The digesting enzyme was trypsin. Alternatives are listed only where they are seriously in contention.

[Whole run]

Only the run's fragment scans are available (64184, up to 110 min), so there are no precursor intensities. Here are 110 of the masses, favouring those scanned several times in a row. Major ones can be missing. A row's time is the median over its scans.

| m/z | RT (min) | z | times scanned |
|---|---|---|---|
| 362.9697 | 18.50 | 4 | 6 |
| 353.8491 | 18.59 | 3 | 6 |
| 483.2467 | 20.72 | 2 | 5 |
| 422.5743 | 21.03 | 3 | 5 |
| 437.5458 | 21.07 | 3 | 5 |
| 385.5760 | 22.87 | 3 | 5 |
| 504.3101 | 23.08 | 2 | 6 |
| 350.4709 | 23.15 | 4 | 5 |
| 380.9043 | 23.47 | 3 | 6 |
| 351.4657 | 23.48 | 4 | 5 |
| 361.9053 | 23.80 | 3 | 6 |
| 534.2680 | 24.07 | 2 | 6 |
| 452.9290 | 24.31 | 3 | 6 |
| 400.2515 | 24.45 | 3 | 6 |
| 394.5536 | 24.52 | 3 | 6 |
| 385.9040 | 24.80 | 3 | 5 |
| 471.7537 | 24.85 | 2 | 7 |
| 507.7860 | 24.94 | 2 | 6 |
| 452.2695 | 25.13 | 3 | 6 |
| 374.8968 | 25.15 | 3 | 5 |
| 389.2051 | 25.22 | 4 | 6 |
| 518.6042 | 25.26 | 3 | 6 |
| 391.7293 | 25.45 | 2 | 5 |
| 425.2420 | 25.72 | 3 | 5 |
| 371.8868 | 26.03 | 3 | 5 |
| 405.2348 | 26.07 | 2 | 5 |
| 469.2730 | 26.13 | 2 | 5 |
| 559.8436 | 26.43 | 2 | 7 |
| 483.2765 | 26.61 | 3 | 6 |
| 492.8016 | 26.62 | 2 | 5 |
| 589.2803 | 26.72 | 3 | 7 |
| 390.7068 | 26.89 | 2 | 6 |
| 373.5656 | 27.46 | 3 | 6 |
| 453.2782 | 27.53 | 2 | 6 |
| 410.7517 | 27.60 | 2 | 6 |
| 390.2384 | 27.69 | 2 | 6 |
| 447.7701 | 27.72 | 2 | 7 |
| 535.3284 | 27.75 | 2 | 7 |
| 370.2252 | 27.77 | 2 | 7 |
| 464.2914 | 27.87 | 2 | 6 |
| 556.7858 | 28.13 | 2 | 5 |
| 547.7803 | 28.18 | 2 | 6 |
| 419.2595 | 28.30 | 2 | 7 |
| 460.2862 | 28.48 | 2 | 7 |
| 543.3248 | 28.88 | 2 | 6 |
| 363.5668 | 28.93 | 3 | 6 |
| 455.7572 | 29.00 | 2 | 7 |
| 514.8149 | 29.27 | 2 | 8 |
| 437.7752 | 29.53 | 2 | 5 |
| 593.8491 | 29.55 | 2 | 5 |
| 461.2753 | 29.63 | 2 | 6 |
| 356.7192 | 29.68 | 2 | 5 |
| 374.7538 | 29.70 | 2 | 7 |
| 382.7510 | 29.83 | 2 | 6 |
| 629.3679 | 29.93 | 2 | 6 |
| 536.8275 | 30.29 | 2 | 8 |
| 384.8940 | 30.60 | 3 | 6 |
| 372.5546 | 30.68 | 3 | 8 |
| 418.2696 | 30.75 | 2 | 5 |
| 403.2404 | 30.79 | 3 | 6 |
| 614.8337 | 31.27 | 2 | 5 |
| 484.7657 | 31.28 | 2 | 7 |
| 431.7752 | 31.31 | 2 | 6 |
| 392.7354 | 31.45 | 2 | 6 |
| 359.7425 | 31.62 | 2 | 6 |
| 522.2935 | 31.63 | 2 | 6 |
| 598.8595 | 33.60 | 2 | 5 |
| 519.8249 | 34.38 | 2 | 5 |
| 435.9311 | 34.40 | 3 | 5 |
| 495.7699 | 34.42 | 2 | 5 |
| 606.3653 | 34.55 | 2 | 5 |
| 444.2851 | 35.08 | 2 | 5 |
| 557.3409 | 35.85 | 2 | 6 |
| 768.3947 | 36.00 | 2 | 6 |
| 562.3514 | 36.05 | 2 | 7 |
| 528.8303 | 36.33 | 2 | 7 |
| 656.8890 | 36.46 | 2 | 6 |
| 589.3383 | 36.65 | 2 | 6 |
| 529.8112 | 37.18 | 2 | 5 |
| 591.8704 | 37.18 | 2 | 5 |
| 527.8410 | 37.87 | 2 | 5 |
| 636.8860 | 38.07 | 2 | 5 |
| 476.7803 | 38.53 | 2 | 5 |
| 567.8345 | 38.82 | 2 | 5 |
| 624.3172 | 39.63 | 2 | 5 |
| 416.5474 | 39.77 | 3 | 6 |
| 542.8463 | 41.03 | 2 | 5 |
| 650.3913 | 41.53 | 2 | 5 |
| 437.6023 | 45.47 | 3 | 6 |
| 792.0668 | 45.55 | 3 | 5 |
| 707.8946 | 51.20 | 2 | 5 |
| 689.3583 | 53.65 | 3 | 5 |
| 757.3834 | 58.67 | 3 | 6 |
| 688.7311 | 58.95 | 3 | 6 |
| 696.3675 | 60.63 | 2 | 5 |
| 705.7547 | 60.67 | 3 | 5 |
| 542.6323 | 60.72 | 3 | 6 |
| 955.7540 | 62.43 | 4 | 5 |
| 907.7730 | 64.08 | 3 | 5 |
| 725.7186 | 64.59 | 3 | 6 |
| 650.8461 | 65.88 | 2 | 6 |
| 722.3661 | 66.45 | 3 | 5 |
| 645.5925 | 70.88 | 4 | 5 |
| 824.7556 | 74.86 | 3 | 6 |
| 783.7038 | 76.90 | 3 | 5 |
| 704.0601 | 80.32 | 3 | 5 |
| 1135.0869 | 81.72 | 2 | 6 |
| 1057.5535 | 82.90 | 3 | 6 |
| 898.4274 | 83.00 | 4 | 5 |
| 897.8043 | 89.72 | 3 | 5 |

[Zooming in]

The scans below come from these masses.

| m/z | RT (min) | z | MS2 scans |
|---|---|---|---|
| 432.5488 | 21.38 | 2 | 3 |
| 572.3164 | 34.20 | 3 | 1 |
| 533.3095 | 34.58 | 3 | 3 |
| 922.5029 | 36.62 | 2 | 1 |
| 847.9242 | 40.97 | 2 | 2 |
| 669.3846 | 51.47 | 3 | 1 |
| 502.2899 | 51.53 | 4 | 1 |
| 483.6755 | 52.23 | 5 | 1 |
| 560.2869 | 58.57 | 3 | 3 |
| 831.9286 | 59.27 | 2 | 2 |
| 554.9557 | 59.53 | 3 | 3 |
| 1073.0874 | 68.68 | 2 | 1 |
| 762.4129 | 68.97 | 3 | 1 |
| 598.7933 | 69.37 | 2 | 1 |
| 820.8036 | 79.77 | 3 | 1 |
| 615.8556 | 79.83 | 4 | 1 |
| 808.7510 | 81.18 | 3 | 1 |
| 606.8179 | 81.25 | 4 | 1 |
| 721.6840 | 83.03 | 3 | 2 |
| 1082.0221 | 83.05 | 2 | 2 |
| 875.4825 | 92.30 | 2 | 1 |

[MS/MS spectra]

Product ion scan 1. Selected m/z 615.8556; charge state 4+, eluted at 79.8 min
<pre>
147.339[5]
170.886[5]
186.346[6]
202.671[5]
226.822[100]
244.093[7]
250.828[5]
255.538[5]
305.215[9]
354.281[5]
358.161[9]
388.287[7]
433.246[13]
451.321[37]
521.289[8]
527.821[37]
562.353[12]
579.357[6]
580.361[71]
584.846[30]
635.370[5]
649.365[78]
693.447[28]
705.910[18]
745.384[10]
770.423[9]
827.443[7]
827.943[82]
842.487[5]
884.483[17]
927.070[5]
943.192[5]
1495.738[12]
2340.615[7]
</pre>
Fragment matches:
internal NE: 244.093
tag ion: 305.215
internal LED: 358.161
y1: 451.321
b2: 521.289
b4^2+: 527.821
y2-H2O: 562.353
y2: 580.361
b5^2+: 584.846
b6^2+: 649.365
y3: 693.447
b7^2+: 705.910
b8^2+: 770.423
b9^2+: 827.943
b10^2+: 884.483
Rank 1: (tmtpro)-SETK(tmtpro)NELEDLLEK(tmtpro), very strong

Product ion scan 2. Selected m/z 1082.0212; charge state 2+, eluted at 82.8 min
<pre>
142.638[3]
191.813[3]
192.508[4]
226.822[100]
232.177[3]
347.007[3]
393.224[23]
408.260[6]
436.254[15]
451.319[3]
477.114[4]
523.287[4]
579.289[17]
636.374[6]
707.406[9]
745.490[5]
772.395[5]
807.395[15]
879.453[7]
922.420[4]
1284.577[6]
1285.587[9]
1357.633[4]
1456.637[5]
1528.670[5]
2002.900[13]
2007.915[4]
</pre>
Fragment matches:
y3: 393.224
a1: 408.260
b1: 436.254
b2: 523.287
y5: 579.289
b3: 636.374
b4: 707.406
y7: 807.395
b6: 879.453
y8: 922.420
y12: 1284.577
y12 isotope: 1285.587
y14: 1456.637
Rank 1: (tmtpro)-MSLAGDFSGADIDADAFR, very strong

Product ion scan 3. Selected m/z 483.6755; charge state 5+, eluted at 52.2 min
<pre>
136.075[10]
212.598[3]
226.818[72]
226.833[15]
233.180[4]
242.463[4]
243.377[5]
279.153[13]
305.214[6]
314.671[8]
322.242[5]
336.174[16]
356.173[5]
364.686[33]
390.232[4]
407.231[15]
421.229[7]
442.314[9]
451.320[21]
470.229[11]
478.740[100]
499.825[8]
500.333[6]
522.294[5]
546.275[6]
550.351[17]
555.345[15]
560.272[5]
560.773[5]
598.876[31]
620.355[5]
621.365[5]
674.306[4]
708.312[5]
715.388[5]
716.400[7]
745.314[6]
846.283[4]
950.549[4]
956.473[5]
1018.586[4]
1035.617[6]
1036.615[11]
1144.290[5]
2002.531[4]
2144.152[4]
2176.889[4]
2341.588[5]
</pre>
Fragment matches:
immonium Y: 136.075
tag ion: 305.214
b3^2+: 336.174
b4-NH3^2+: 356.173
b4^2+: 364.686
b5^2+: 421.229
y2^2+: 442.314
y1: 451.320
b6-NH3^2+: 470.229
b6^2+: 478.740
y3^2+: 499.825
y4^2+: 550.351
b7^2+: 560.272
b7^2+ isotope: 560.773
y5^2+: 598.876
y11^3+: 620.355
b6: 956.473
Rank 1: (tmtpro)-HNDGLDYVPTDK(tmtpro)K(tmtpro), very strong

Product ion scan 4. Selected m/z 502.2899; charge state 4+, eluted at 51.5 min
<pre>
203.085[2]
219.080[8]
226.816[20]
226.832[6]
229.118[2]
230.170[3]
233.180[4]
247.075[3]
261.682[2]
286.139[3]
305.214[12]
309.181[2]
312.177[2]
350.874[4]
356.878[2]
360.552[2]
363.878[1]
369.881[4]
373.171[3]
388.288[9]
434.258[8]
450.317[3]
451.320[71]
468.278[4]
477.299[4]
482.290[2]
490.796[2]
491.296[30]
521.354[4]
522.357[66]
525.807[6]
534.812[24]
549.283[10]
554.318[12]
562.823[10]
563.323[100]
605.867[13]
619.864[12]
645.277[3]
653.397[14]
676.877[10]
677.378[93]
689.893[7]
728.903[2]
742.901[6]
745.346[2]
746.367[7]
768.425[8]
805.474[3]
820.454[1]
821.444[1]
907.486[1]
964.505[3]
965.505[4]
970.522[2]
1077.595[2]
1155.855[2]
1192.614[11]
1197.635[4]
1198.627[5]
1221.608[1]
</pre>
Fragment matches:
internal MA: 203.085
internal DM-CO: 219.080
internal ID: 229.118
internal DM: 247.075
y2^2+: 261.682
internal GID: 286.139
tag ion: 305.214
internal SGID: 373.171
b1: 434.258
y1: 451.320
b3-H2O^2+: 482.290
b3^2+: 491.296
y2: 522.357
b4-H2O^2+: 525.807
b4^2+: 534.812
b2: 549.283
b5-H2O^2+: 554.318
b5^2+: 563.323
b6^2+: 619.864
y3: 653.397
b7^2+: 677.378
b8^2+: 742.901
y4: 768.425
Rank 1: (tmtpro)-EDK(tmtpro)SGIDMAK(tmtpro), very strong

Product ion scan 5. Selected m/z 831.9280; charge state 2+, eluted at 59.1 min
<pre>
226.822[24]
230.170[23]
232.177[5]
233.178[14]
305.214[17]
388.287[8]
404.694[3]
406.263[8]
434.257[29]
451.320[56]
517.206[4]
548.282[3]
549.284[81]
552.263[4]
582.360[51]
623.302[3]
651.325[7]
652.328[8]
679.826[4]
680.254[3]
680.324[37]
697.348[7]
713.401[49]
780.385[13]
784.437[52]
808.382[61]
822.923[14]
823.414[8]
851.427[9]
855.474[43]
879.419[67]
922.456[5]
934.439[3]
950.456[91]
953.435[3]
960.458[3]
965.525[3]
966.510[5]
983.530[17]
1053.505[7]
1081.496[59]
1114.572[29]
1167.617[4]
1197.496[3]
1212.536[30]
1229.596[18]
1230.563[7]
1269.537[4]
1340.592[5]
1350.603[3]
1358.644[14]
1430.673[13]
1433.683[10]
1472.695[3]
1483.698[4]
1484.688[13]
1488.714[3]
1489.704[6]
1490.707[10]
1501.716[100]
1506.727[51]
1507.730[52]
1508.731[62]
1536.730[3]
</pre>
Fragment matches:
tag ion: 305.214
a1: 406.263
b1: 434.257
y1: 451.320
b2: 549.284
y2: 582.360
a3: 652.328
b3: 680.324
y3: 713.401
a4: 780.385
y4: 784.437
b4: 808.382
precursor-H2O^2+: 822.923
precursor-NH3^2+: 823.414
a5: 851.427
y5: 855.474
b5: 879.419
a6: 922.456
b6: 950.456
y6-NH3: 966.510
y6: 983.530
a7: 1053.505
b7: 1081.496
y7: 1114.572
b8: 1212.536
y8: 1229.596
Rank 1: (tmtpro)-EDMQAAMMK(tmtpro), very strong

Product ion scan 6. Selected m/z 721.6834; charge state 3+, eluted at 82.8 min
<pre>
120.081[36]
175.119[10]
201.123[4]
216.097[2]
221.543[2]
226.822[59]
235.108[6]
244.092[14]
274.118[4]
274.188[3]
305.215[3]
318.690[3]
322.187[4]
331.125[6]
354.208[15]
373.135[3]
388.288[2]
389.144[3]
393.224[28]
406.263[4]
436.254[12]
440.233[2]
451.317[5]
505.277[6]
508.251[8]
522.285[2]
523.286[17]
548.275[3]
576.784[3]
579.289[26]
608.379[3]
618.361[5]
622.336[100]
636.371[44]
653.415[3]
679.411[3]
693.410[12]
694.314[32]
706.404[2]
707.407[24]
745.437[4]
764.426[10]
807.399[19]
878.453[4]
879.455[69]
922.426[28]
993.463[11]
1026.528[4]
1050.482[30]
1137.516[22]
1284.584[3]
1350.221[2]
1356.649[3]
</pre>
Same neutral mass as scan 2, in a different charge state and at about the same time. Shared peaks include that scan's b3, b4, b6, y3, y5, y7, y8 and y12.
Fragment matches:
immonium F: 120.081
y1: 175.119
internal SL: 201.123
internal SGA: 216.097
internal FS: 235.108
internal AGD: 244.092
tag ion: 305.215
y2: 322.187
internal SGAD: 331.125
internal DADA: 373.135
y3: 393.224
b1: 436.254
b2-H2O: 505.277
y4: 508.251
b2: 523.286
y5: 579.289
a3: 608.379
b3-H2O: 618.361
b3: 636.371
a4: 679.411
y6: 694.314
b4: 707.407
b5: 764.426
y7: 807.399
b6: 879.455
y8: 922.426
y9: 993.463
b7: 1026.528
y10: 1050.482
y11: 1137.516
y12: 1284.584
b11: 1356.649
Rank 1: (tmtpro)-MSLAGDFSGADIDADAFR, very strong

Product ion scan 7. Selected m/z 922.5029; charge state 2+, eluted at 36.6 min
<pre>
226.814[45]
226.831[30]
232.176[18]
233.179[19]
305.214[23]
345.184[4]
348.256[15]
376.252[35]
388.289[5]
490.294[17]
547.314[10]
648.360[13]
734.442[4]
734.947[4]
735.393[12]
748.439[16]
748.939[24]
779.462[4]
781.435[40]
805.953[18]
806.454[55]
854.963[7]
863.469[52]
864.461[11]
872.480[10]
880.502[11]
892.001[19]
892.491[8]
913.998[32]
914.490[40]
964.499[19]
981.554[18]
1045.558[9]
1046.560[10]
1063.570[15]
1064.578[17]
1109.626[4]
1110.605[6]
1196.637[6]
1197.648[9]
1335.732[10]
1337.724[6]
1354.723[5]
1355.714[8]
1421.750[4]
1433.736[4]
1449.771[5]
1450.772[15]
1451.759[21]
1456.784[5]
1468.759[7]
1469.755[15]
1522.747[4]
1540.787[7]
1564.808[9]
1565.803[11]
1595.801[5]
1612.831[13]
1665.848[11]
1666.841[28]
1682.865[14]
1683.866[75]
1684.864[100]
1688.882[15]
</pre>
Fragment matches:
tag ion: 305.214
a1: 348.256
b1: 376.252
b2: 490.294
b3: 547.314
b4: 648.360
b5: 735.393
b9^2+: 748.439
b9^2+ isotope: 748.939
y4: 781.435
b10^2+: 805.953
b6: 863.469
y5: 880.502
precursor-NH3^2+: 913.998
b7: 964.499
y6: 981.554
b8-H2O: 1045.558
b8-NH3: 1046.560
b8: 1063.570
b8 isotope: 1064.578
y7: 1109.626
y8: 1196.637
y8 isotope: 1197.648
y10: 1354.723
y10 isotope: 1355.714
y11: 1468.759
Rank 1: (tmtpro)-ANGTSQTVK(tmtpro)DNT, very strong

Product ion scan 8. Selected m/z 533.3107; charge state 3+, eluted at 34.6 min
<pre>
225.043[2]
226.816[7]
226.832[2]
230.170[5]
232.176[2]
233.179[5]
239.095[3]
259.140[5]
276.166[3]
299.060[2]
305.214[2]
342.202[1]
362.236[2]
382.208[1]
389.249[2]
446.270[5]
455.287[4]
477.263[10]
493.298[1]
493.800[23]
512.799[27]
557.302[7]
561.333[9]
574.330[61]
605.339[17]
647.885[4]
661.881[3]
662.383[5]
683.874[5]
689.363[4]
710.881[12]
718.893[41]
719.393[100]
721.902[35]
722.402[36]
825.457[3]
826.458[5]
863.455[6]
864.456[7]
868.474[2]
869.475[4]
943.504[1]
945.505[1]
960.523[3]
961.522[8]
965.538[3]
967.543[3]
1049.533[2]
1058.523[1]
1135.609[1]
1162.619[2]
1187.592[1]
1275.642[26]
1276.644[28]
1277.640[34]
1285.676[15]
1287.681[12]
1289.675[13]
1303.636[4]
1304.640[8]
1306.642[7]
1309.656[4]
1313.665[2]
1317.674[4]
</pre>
Fragment matches:
y2-NH3: 259.140
y2: 276.166
tag ion: 305.214
b1: 362.236
y3: 389.249
y4: 446.270
b3^2+: 455.287
b2: 477.263
b4^2+: 512.799
y5-NH3: 557.302
y7^2+: 561.333
y5: 574.330
b6^2+: 605.339
b7^2+: 661.881
b7^2+ isotope: 662.383
y6: 689.363
Rank 1: (tmtpro)-GDK(tmtpro)DQGLTR, very strong

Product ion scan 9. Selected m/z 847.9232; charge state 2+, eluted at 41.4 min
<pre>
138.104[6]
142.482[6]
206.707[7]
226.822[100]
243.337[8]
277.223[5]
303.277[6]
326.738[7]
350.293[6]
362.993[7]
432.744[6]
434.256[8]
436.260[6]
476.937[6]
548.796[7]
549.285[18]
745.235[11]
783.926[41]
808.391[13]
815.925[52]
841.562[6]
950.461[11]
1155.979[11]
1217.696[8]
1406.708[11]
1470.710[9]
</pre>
Relative to scan 5, the neutral mass is about 31.99 Da heavier. Shared peaks include that scan's b1, b2, b4 and b6.
Fragment matches:
b1: 434.256
b2: 549.285
b4: 808.391
precursor-CH4SO^2+: 815.925
b6: 950.461
Rank 1: (tmtpro)-EDMQAAM(ox)M(ox)K(tmtpro), strong

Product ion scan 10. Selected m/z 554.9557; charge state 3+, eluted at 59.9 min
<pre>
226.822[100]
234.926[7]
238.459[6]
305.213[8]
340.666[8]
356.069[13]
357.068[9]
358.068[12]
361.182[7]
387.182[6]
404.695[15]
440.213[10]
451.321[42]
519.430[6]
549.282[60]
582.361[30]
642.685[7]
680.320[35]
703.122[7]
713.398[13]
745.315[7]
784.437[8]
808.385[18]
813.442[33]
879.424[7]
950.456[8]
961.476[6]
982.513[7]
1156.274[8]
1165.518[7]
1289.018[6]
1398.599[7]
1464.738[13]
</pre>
The same neutral mass as scan 5, at another charge. Recurring here: that scan's b3, b4, b5, b6, y1, y2, y3 and y4.
Fragment matches:
tag ion: 305.213
y1: 451.321
b2: 549.282
y2: 582.361
b3: 680.320
y3: 713.398
y4: 784.437
b4: 808.385
b5: 879.424
b6: 950.456
Rank 1: (tmtpro)-EDMQAAMMK(tmtpro), very strong

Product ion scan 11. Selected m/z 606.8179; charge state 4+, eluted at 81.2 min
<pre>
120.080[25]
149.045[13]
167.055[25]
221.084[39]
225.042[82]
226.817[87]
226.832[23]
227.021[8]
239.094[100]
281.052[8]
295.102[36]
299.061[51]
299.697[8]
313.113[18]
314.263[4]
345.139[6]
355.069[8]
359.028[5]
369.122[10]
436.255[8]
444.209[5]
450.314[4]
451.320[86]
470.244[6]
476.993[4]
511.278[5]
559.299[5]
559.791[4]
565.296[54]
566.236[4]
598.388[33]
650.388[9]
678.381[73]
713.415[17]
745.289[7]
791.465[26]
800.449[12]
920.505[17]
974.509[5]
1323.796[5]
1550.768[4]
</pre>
Fragment matches:
immonium F: 120.080
y2^2+: 299.697
internal ETN: 345.139
b1: 436.255
internal TNID: 444.209
y1: 451.320
b2: 565.296
y2: 598.388
a3: 650.388
b3: 678.381
y3: 713.415
b4: 791.465
y4: 800.449
b5: 920.505
y6: 974.509
Rank 1: (tmtpro)-MEILETNIDSSSSDFK(tmtpro), very strong

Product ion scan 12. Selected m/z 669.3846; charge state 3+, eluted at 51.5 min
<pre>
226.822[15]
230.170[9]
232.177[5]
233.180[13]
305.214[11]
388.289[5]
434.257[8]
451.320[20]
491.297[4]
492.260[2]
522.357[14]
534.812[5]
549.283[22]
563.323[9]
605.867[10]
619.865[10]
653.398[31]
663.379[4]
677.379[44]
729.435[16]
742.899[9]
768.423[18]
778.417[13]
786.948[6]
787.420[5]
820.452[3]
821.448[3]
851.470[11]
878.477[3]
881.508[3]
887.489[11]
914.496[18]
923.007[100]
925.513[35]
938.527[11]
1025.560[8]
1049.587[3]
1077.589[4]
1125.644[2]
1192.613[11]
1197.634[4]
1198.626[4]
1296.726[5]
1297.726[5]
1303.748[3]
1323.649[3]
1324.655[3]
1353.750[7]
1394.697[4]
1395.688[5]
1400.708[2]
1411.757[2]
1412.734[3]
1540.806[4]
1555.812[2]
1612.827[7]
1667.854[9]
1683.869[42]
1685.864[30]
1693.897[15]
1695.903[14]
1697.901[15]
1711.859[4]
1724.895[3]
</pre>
The same neutral mass as scan 4, in a different charge state and at about the same time. Shared peaks include scan 4's b5^2+, b6^2+, b7^2+, b8^2+, y1, y2, y3 and y4.
Fragment matches:
tag ion: 305.214
b1: 434.257
y1: 451.320
b3^2+: 491.297
y2: 522.357
b4^2+: 534.812
b2: 549.283
b5^2+: 563.323
b6^2+: 619.865
y3: 653.398
precursor-H2O^3+: 663.379
b7^2+: 677.379
y8^2+: 729.435
b8^2+: 742.899
y4: 768.423
b9^2+: 778.417
y9^2+: 786.948
y5: 881.508
y6: 938.527
y7: 1025.560
b5: 1125.644
b7: 1353.750
Rank 1: (tmtpro)-EDK(tmtpro)SGIDMAK(tmtpro), very strong

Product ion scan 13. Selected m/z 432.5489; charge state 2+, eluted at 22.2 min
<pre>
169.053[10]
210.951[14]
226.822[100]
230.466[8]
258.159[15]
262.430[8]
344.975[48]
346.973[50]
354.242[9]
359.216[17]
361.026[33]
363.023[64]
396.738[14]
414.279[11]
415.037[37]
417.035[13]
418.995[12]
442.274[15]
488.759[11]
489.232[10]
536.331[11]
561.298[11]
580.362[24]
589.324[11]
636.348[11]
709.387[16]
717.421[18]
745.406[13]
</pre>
Fragment matches: none made
Rank 1: no confident match

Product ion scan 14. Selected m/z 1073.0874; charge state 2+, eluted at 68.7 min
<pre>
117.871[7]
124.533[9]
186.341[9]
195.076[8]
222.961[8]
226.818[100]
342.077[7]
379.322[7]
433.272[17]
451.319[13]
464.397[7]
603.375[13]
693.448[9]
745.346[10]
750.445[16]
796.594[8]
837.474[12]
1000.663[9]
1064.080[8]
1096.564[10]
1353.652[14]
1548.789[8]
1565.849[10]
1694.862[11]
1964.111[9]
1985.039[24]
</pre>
Fragment matches:
b1: 433.272
y1: 451.319
b3: 603.375
y3: 693.448
b4: 750.445
b5: 837.474
precursor-H2O^2+: 1064.080
b8: 1096.564
b10: 1353.652
b12-NH3: 1548.789
b13: 1694.862
Rank 1: (tmtpro)-QLGFSGSDEQVLEK(tmtpro), very strong

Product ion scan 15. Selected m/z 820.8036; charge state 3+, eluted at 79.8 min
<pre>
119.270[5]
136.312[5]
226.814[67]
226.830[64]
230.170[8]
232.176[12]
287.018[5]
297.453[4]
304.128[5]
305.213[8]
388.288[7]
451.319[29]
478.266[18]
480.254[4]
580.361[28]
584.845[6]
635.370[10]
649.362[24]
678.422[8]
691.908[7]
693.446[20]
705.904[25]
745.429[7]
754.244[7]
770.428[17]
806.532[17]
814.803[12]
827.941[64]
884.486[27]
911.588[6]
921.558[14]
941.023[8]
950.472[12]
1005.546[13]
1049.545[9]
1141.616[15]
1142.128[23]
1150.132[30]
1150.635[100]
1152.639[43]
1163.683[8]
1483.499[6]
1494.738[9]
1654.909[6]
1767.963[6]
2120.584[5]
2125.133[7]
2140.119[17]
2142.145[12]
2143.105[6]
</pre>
Same neutral mass as scan 1, at another charge and at about the same time. Shared peaks include scan 1's b6^2+, b7^2+, b8^2+, b9^2+, b10^2+, y1, y2 and y3.
Fragment matches:
tag ion: 305.213
y1: 451.319
y2: 580.361
b5^2+: 584.845
b6^2+: 649.362
y3: 693.446
b7^2+: 705.904
b8^2+: 770.428
y4: 806.532
precursor-H2O^3+: 814.803
b9^2+: 827.941
b10^2+: 884.486
y5: 921.558
b11^2+: 941.023
b12^2+: 1005.546
y7: 1163.683
b10: 1767.963
Rank 1: (tmtpro)-SETK(tmtpro)NELEDLLEK(tmtpro), very strong

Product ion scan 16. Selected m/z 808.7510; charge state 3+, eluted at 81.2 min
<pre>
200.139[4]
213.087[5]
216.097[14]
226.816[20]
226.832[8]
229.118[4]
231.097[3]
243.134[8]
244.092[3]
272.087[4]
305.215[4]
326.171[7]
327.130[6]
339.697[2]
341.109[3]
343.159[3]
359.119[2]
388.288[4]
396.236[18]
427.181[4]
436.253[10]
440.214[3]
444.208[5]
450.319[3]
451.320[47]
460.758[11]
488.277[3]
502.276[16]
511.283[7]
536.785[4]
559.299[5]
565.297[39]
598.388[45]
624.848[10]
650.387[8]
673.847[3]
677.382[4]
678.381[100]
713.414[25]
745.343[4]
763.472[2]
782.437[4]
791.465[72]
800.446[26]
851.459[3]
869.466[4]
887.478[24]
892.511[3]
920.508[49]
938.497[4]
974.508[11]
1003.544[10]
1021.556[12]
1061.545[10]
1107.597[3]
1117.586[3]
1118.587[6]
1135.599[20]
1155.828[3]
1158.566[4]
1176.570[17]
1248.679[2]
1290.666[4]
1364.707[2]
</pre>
The same neutral mass as scan 11, at another charge and at about the same time. Recurring here: scan 11's b3, b4, b5, y1, y2, y3, y4 and y6.
Fragment matches:
internal ET-H2O: 213.087
internal TN: 216.097
internal ID: 229.118
internal ET: 231.097
internal EI: 243.134
tag ion: 305.215
internal NID: 343.159
b1: 436.253
internal TNID: 444.208
y1: 451.320
b2: 565.297
y2: 598.388
a3: 650.387
b3: 678.381
y3: 713.414
a4: 763.472
y4-H2O: 782.437
b4: 791.465
y4: 800.446
y5-H2O: 869.466
y5: 887.478
a5: 892.511
b5: 920.508
y6: 974.508
b6-H2O: 1003.544
b6: 1021.556
y7: 1061.545
a7: 1107.597
b7-H2O: 1117.586
b7: 1135.599
y8-H2O: 1158.566
y8: 1176.570
b8: 1248.679
Rank 1: (tmtpro)-MEILETNIDSSSSDFK(tmtpro), very strong

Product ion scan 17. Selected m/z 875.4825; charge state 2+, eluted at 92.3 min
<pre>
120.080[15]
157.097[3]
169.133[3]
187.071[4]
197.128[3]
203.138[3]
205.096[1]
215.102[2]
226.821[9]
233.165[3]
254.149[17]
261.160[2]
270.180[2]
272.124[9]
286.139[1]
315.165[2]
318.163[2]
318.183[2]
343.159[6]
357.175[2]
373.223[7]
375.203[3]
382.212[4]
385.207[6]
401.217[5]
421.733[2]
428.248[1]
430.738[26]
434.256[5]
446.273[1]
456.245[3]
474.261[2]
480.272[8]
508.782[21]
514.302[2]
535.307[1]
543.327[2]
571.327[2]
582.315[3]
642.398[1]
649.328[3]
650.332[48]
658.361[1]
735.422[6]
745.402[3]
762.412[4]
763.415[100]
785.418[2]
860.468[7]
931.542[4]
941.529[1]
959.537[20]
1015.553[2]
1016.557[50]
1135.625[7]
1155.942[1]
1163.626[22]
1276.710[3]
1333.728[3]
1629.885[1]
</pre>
Fragment matches:
immonium F: 120.080
internal VG: 157.097
internal PV-CO: 169.133
internal DA: 187.071
internal PV: 197.128
y2: 203.138
internal GF: 205.096
internal VD: 215.102
internal FI-CO: 233.165
internal PVG: 254.149
internal FI: 261.160
internal IGV: 270.180
internal GVD: 272.124
internal VDA: 286.139
y3: 318.163
internal GFI: 318.183
internal GVDA: 343.159
internal GFIG: 375.203
internal IGVD: 385.207
internal PVGF: 401.217
b1: 434.256
y5-H2O: 456.245
internal PVGFI: 514.302
b2: 535.307
internal PVGFIG: 571.327
b3: 650.332
a4: 735.422
b4-H2O: 745.402
b4: 763.415
b5: 860.468
a6: 931.542
b6-H2O: 941.529
b6: 959.537
b7: 1016.557
a8: 1135.625
b8: 1163.626
b9: 1276.710
b10: 1333.728
Rank 1: (tmtpro)-ETDLPVGFIGVDAL, very strong

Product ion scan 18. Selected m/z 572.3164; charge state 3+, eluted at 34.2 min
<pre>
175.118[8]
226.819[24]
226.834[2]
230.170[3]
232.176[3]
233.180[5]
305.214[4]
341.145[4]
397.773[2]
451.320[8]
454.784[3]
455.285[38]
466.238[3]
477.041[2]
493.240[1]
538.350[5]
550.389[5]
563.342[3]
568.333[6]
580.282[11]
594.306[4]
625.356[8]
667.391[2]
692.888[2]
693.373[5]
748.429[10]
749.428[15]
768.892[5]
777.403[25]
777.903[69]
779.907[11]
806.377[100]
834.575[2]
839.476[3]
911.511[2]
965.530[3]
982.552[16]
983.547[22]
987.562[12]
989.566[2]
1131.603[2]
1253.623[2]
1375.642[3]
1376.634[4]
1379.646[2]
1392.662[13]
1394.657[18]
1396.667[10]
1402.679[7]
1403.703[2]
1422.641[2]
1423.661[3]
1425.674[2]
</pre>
Fragment matches:
y1: 175.118
tag ion: 305.214
internal PEN: 341.145
b2^2+: 397.773
b3^2+: 455.285
y3: 466.238
b5^2+: 568.333
y4: 580.282
b6^2+: 625.356
y6: 806.377
Rank 1: (tmtpro)-GK(tmtpro)DPENYQR, strong

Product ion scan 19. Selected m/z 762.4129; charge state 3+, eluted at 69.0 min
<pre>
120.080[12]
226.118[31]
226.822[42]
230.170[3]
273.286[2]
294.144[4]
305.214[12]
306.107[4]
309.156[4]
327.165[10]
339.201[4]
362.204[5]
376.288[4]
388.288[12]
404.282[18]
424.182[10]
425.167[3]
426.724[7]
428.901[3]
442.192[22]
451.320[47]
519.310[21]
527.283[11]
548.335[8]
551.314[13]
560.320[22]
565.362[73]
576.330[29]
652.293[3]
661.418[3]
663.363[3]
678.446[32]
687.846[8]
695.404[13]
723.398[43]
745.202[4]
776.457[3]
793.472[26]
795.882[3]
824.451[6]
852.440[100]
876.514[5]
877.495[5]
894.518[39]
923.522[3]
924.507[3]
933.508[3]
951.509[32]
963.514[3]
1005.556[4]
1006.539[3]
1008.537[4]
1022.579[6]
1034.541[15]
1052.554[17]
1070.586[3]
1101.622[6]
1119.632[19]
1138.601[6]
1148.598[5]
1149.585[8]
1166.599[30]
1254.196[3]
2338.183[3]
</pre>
Fragment matches:
immonium F: 120.080
internal PQ: 226.118
tag ion: 305.214
internal PQT-H2O: 309.156
internal PQT: 327.165
a1: 376.288
b1: 404.282
internal PQTD: 442.192
y1: 451.320
b2: 519.310
a3: 548.335
y7-H2O^2+: 551.314
y7^2+: 560.320
y2: 565.362
b3: 576.330
y3-NH3: 661.418
y3: 678.446
a4: 695.404
b4: 723.398
y4: 793.472
a5: 824.451
b5: 852.440
y5-H2O: 876.514
y5-NH3: 877.495
y5: 894.518
b6: 951.509
y6-NH3: 1005.556
y6: 1022.579
b7-H2O: 1034.541
b7: 1052.554
y7-H2O: 1101.622
y7: 1119.632
a8: 1138.601
b8-H2O: 1148.598
b8: 1166.599
Rank 1: (tmtpro)-VDGFEVTNPQTDLNK(tmtpro), very strong

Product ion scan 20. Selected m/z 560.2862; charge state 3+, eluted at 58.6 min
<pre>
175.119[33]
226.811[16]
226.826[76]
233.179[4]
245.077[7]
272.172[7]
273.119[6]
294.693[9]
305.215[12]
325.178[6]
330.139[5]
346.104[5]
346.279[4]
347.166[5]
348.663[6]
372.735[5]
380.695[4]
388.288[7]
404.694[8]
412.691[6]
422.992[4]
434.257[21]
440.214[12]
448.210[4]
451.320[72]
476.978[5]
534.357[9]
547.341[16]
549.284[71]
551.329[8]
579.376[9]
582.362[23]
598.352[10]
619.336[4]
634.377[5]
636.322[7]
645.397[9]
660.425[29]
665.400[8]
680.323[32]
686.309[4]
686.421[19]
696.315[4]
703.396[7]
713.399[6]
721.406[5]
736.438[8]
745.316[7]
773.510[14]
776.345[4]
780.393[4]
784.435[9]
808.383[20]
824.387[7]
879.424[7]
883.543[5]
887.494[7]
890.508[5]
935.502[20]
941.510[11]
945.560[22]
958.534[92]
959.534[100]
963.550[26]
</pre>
Relative to scan 9, the neutral mass is about 16.00 Da lighter. The peaks in common include that scan's b1, b2 and b4.
Fragment matches:
tag ion: 305.215
b1: 434.257
y1: 451.320
b2: 549.284
y2: 582.362
y3-CH4SO: 665.400
b3: 680.323
y4-CH4SO: 736.438
a4: 780.393
b4: 808.383
b5: 879.424
Rank 1: (tmtpro)-EDMQAAM(ox)MK(tmtpro), weak; (tmtpro)-EDM(ox)QAAMMK(tmtpro), very weak
Positional isomers that this scan does not fully resolve.

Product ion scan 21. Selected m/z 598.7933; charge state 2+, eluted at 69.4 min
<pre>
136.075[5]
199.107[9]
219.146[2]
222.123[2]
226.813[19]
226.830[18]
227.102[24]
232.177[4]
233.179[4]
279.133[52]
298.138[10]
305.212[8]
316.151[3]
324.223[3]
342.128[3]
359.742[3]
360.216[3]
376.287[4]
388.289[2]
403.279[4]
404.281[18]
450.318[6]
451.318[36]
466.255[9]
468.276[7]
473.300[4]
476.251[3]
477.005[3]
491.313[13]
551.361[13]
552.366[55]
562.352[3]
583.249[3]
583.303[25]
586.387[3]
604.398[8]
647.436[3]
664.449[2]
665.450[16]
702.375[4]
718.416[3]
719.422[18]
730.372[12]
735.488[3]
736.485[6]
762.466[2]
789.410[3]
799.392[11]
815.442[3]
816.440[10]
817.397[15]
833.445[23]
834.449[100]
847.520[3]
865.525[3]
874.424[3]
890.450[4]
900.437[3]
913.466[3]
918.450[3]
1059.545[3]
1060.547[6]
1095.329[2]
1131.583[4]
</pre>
Fragment matches:
immonium Y: 136.075
y2: 279.133
tag ion: 305.212
b1: 468.276
b2: 583.303
a3: 702.375
b3: 730.372
a4: 789.410
b4-H2O: 799.392
b4: 817.397
a5: 890.450
b5-H2O: 900.437
b5: 918.450
Rank 1: (tmtpro)-YDFSTPY, strong

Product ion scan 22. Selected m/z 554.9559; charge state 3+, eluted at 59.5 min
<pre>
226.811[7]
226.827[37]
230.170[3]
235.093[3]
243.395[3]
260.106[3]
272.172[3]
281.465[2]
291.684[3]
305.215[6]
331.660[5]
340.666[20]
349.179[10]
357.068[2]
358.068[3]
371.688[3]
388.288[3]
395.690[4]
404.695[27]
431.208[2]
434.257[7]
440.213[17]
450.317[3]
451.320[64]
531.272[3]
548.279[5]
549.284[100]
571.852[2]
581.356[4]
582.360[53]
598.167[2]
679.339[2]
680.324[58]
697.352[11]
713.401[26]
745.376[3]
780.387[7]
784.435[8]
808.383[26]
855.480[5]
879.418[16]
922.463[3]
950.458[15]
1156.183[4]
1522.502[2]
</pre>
The same precursor as scan 10 and at about the same time. Shared peaks include that scan's b3, b4, b5, b6, y1, y2, y3 and y4.
Fragment matches:
internal MQ: 260.106
y2^2+: 291.684
tag ion: 305.215
b1: 434.257
y1: 451.320
b2-H2O: 531.272
b2: 549.284
y2: 582.360
b3: 680.324
y3: 713.401
a4: 780.387
y4: 784.435
b4: 808.383
y5: 855.480
b5: 879.418
a6: 922.463
b6: 950.458
Rank 1: (tmtpro)-EDMQAAMMK(tmtpro), very strong

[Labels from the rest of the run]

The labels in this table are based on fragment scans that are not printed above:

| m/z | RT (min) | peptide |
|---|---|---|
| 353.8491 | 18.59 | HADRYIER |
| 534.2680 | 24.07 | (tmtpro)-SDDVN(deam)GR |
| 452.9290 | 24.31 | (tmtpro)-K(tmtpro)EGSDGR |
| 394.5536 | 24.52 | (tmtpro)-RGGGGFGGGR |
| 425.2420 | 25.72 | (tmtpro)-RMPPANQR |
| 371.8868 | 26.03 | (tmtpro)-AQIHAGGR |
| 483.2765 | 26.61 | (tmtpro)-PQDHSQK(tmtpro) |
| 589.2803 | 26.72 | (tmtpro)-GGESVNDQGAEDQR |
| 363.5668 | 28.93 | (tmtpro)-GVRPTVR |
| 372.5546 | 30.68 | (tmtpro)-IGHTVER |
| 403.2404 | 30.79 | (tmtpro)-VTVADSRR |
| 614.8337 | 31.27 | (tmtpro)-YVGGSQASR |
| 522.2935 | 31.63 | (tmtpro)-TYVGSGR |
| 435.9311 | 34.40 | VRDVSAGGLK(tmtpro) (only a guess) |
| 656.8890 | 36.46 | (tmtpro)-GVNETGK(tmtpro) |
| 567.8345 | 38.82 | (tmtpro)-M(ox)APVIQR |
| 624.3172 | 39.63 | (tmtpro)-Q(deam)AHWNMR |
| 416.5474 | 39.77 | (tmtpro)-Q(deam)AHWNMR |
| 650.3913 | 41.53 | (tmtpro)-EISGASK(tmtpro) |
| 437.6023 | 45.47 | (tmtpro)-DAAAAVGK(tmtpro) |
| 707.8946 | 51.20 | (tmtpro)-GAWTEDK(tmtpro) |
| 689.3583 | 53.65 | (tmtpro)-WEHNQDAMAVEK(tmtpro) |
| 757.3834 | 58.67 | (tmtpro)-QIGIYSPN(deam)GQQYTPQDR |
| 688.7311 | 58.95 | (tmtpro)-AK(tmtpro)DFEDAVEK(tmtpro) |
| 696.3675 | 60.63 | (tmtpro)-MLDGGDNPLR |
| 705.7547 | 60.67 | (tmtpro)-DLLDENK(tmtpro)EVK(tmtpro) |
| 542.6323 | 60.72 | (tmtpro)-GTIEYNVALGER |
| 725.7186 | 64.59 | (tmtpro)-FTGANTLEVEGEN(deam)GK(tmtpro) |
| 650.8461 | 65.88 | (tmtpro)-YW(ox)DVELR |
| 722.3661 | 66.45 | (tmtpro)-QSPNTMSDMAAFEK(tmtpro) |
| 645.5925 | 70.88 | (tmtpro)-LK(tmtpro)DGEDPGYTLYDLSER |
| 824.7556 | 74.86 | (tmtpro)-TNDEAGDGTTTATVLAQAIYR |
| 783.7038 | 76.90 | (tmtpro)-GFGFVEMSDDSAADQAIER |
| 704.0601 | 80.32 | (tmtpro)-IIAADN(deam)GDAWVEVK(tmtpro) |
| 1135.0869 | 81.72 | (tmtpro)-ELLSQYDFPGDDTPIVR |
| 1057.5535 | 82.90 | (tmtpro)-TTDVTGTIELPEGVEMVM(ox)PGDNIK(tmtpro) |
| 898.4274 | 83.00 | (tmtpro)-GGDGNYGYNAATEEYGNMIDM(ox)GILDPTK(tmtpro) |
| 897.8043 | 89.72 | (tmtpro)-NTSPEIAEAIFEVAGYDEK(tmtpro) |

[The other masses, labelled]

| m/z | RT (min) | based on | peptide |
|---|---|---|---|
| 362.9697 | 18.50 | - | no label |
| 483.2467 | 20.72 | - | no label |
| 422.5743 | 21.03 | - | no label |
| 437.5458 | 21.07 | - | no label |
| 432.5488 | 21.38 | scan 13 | no label |
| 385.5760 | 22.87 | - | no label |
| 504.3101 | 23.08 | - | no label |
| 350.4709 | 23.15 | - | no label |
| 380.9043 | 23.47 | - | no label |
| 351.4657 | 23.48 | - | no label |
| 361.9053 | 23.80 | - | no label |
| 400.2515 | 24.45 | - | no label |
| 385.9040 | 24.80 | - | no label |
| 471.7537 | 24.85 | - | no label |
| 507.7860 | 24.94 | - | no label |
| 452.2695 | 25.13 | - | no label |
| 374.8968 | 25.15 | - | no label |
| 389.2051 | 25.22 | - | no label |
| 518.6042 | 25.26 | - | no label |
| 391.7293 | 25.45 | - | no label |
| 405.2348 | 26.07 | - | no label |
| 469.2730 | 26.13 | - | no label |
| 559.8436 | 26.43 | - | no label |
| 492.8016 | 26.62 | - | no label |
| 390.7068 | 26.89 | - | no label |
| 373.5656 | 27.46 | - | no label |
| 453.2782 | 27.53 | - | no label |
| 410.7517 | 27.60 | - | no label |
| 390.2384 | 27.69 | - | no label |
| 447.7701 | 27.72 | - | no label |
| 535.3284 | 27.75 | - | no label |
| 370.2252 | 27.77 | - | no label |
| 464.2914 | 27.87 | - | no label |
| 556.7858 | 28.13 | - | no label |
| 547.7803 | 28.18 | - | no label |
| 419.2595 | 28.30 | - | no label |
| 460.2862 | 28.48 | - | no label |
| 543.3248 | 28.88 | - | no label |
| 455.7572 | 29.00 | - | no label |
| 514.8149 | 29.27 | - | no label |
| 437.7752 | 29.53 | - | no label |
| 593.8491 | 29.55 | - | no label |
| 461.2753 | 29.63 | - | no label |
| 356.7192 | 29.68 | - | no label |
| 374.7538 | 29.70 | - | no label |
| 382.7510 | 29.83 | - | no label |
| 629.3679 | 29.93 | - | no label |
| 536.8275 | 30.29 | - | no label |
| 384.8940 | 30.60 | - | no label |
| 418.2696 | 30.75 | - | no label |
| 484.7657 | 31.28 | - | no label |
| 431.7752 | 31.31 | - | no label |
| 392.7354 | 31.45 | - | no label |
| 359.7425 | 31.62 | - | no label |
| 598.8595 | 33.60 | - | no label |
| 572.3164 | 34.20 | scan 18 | (tmtpro)-GK(tmtpro)DPENYQR |
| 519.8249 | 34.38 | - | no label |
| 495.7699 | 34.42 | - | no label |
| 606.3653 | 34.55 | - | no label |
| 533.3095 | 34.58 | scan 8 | (tmtpro)-GDK(tmtpro)DQGLTR |
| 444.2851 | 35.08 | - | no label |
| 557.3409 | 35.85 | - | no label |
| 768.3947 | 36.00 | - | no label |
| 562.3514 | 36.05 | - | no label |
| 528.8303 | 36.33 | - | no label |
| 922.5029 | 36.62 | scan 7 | (tmtpro)-ANGTSQTVK(tmtpro)DNT |
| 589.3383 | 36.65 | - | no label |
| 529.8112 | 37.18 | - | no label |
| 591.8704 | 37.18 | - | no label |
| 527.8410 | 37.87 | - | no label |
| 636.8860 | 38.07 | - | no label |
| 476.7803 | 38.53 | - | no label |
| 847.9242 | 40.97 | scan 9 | (tmtpro)-EDMQAAM(ox)M(ox)K(tmtpro) |
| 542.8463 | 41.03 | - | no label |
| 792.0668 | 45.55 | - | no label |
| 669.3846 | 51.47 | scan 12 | (tmtpro)-EDK(tmtpro)SGIDMAK(tmtpro) |
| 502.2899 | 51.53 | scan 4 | (tmtpro)-EDK(tmtpro)SGIDMAK(tmtpro) |
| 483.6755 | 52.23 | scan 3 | (tmtpro)-HNDGLDYVPTDK(tmtpro)K(tmtpro) |
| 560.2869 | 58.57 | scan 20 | (tmtpro)-EDMQAAM(ox)MK(tmtpro) (site uncertain) |
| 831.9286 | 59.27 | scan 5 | (tmtpro)-EDMQAAMMK(tmtpro) |
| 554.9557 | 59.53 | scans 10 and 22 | (tmtpro)-EDMQAAMMK(tmtpro) |
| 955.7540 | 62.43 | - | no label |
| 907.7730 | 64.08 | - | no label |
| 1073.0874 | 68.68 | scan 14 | (tmtpro)-QLGFSGSDEQVLEK(tmtpro) |
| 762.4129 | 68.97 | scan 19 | (tmtpro)-VDGFEVTNPQTDLNK(tmtpro) |
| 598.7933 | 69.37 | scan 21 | (tmtpro)-YDFSTPY |
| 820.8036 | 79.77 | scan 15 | (tmtpro)-SETK(tmtpro)NELEDLLEK(tmtpro) |
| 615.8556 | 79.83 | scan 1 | (tmtpro)-SETK(tmtpro)NELEDLLEK(tmtpro) |
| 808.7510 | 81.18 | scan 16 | (tmtpro)-MEILETNIDSSSSDFK(tmtpro) |
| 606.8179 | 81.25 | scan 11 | (tmtpro)-MEILETNIDSSSSDFK(tmtpro) |
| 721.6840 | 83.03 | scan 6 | (tmtpro)-MSLAGDFSGADIDADAFR |
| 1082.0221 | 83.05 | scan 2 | (tmtpro)-MSLAGDFSGADIDADAFR |
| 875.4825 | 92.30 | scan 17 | (tmtpro)-ETDLPVGFIGVDAL |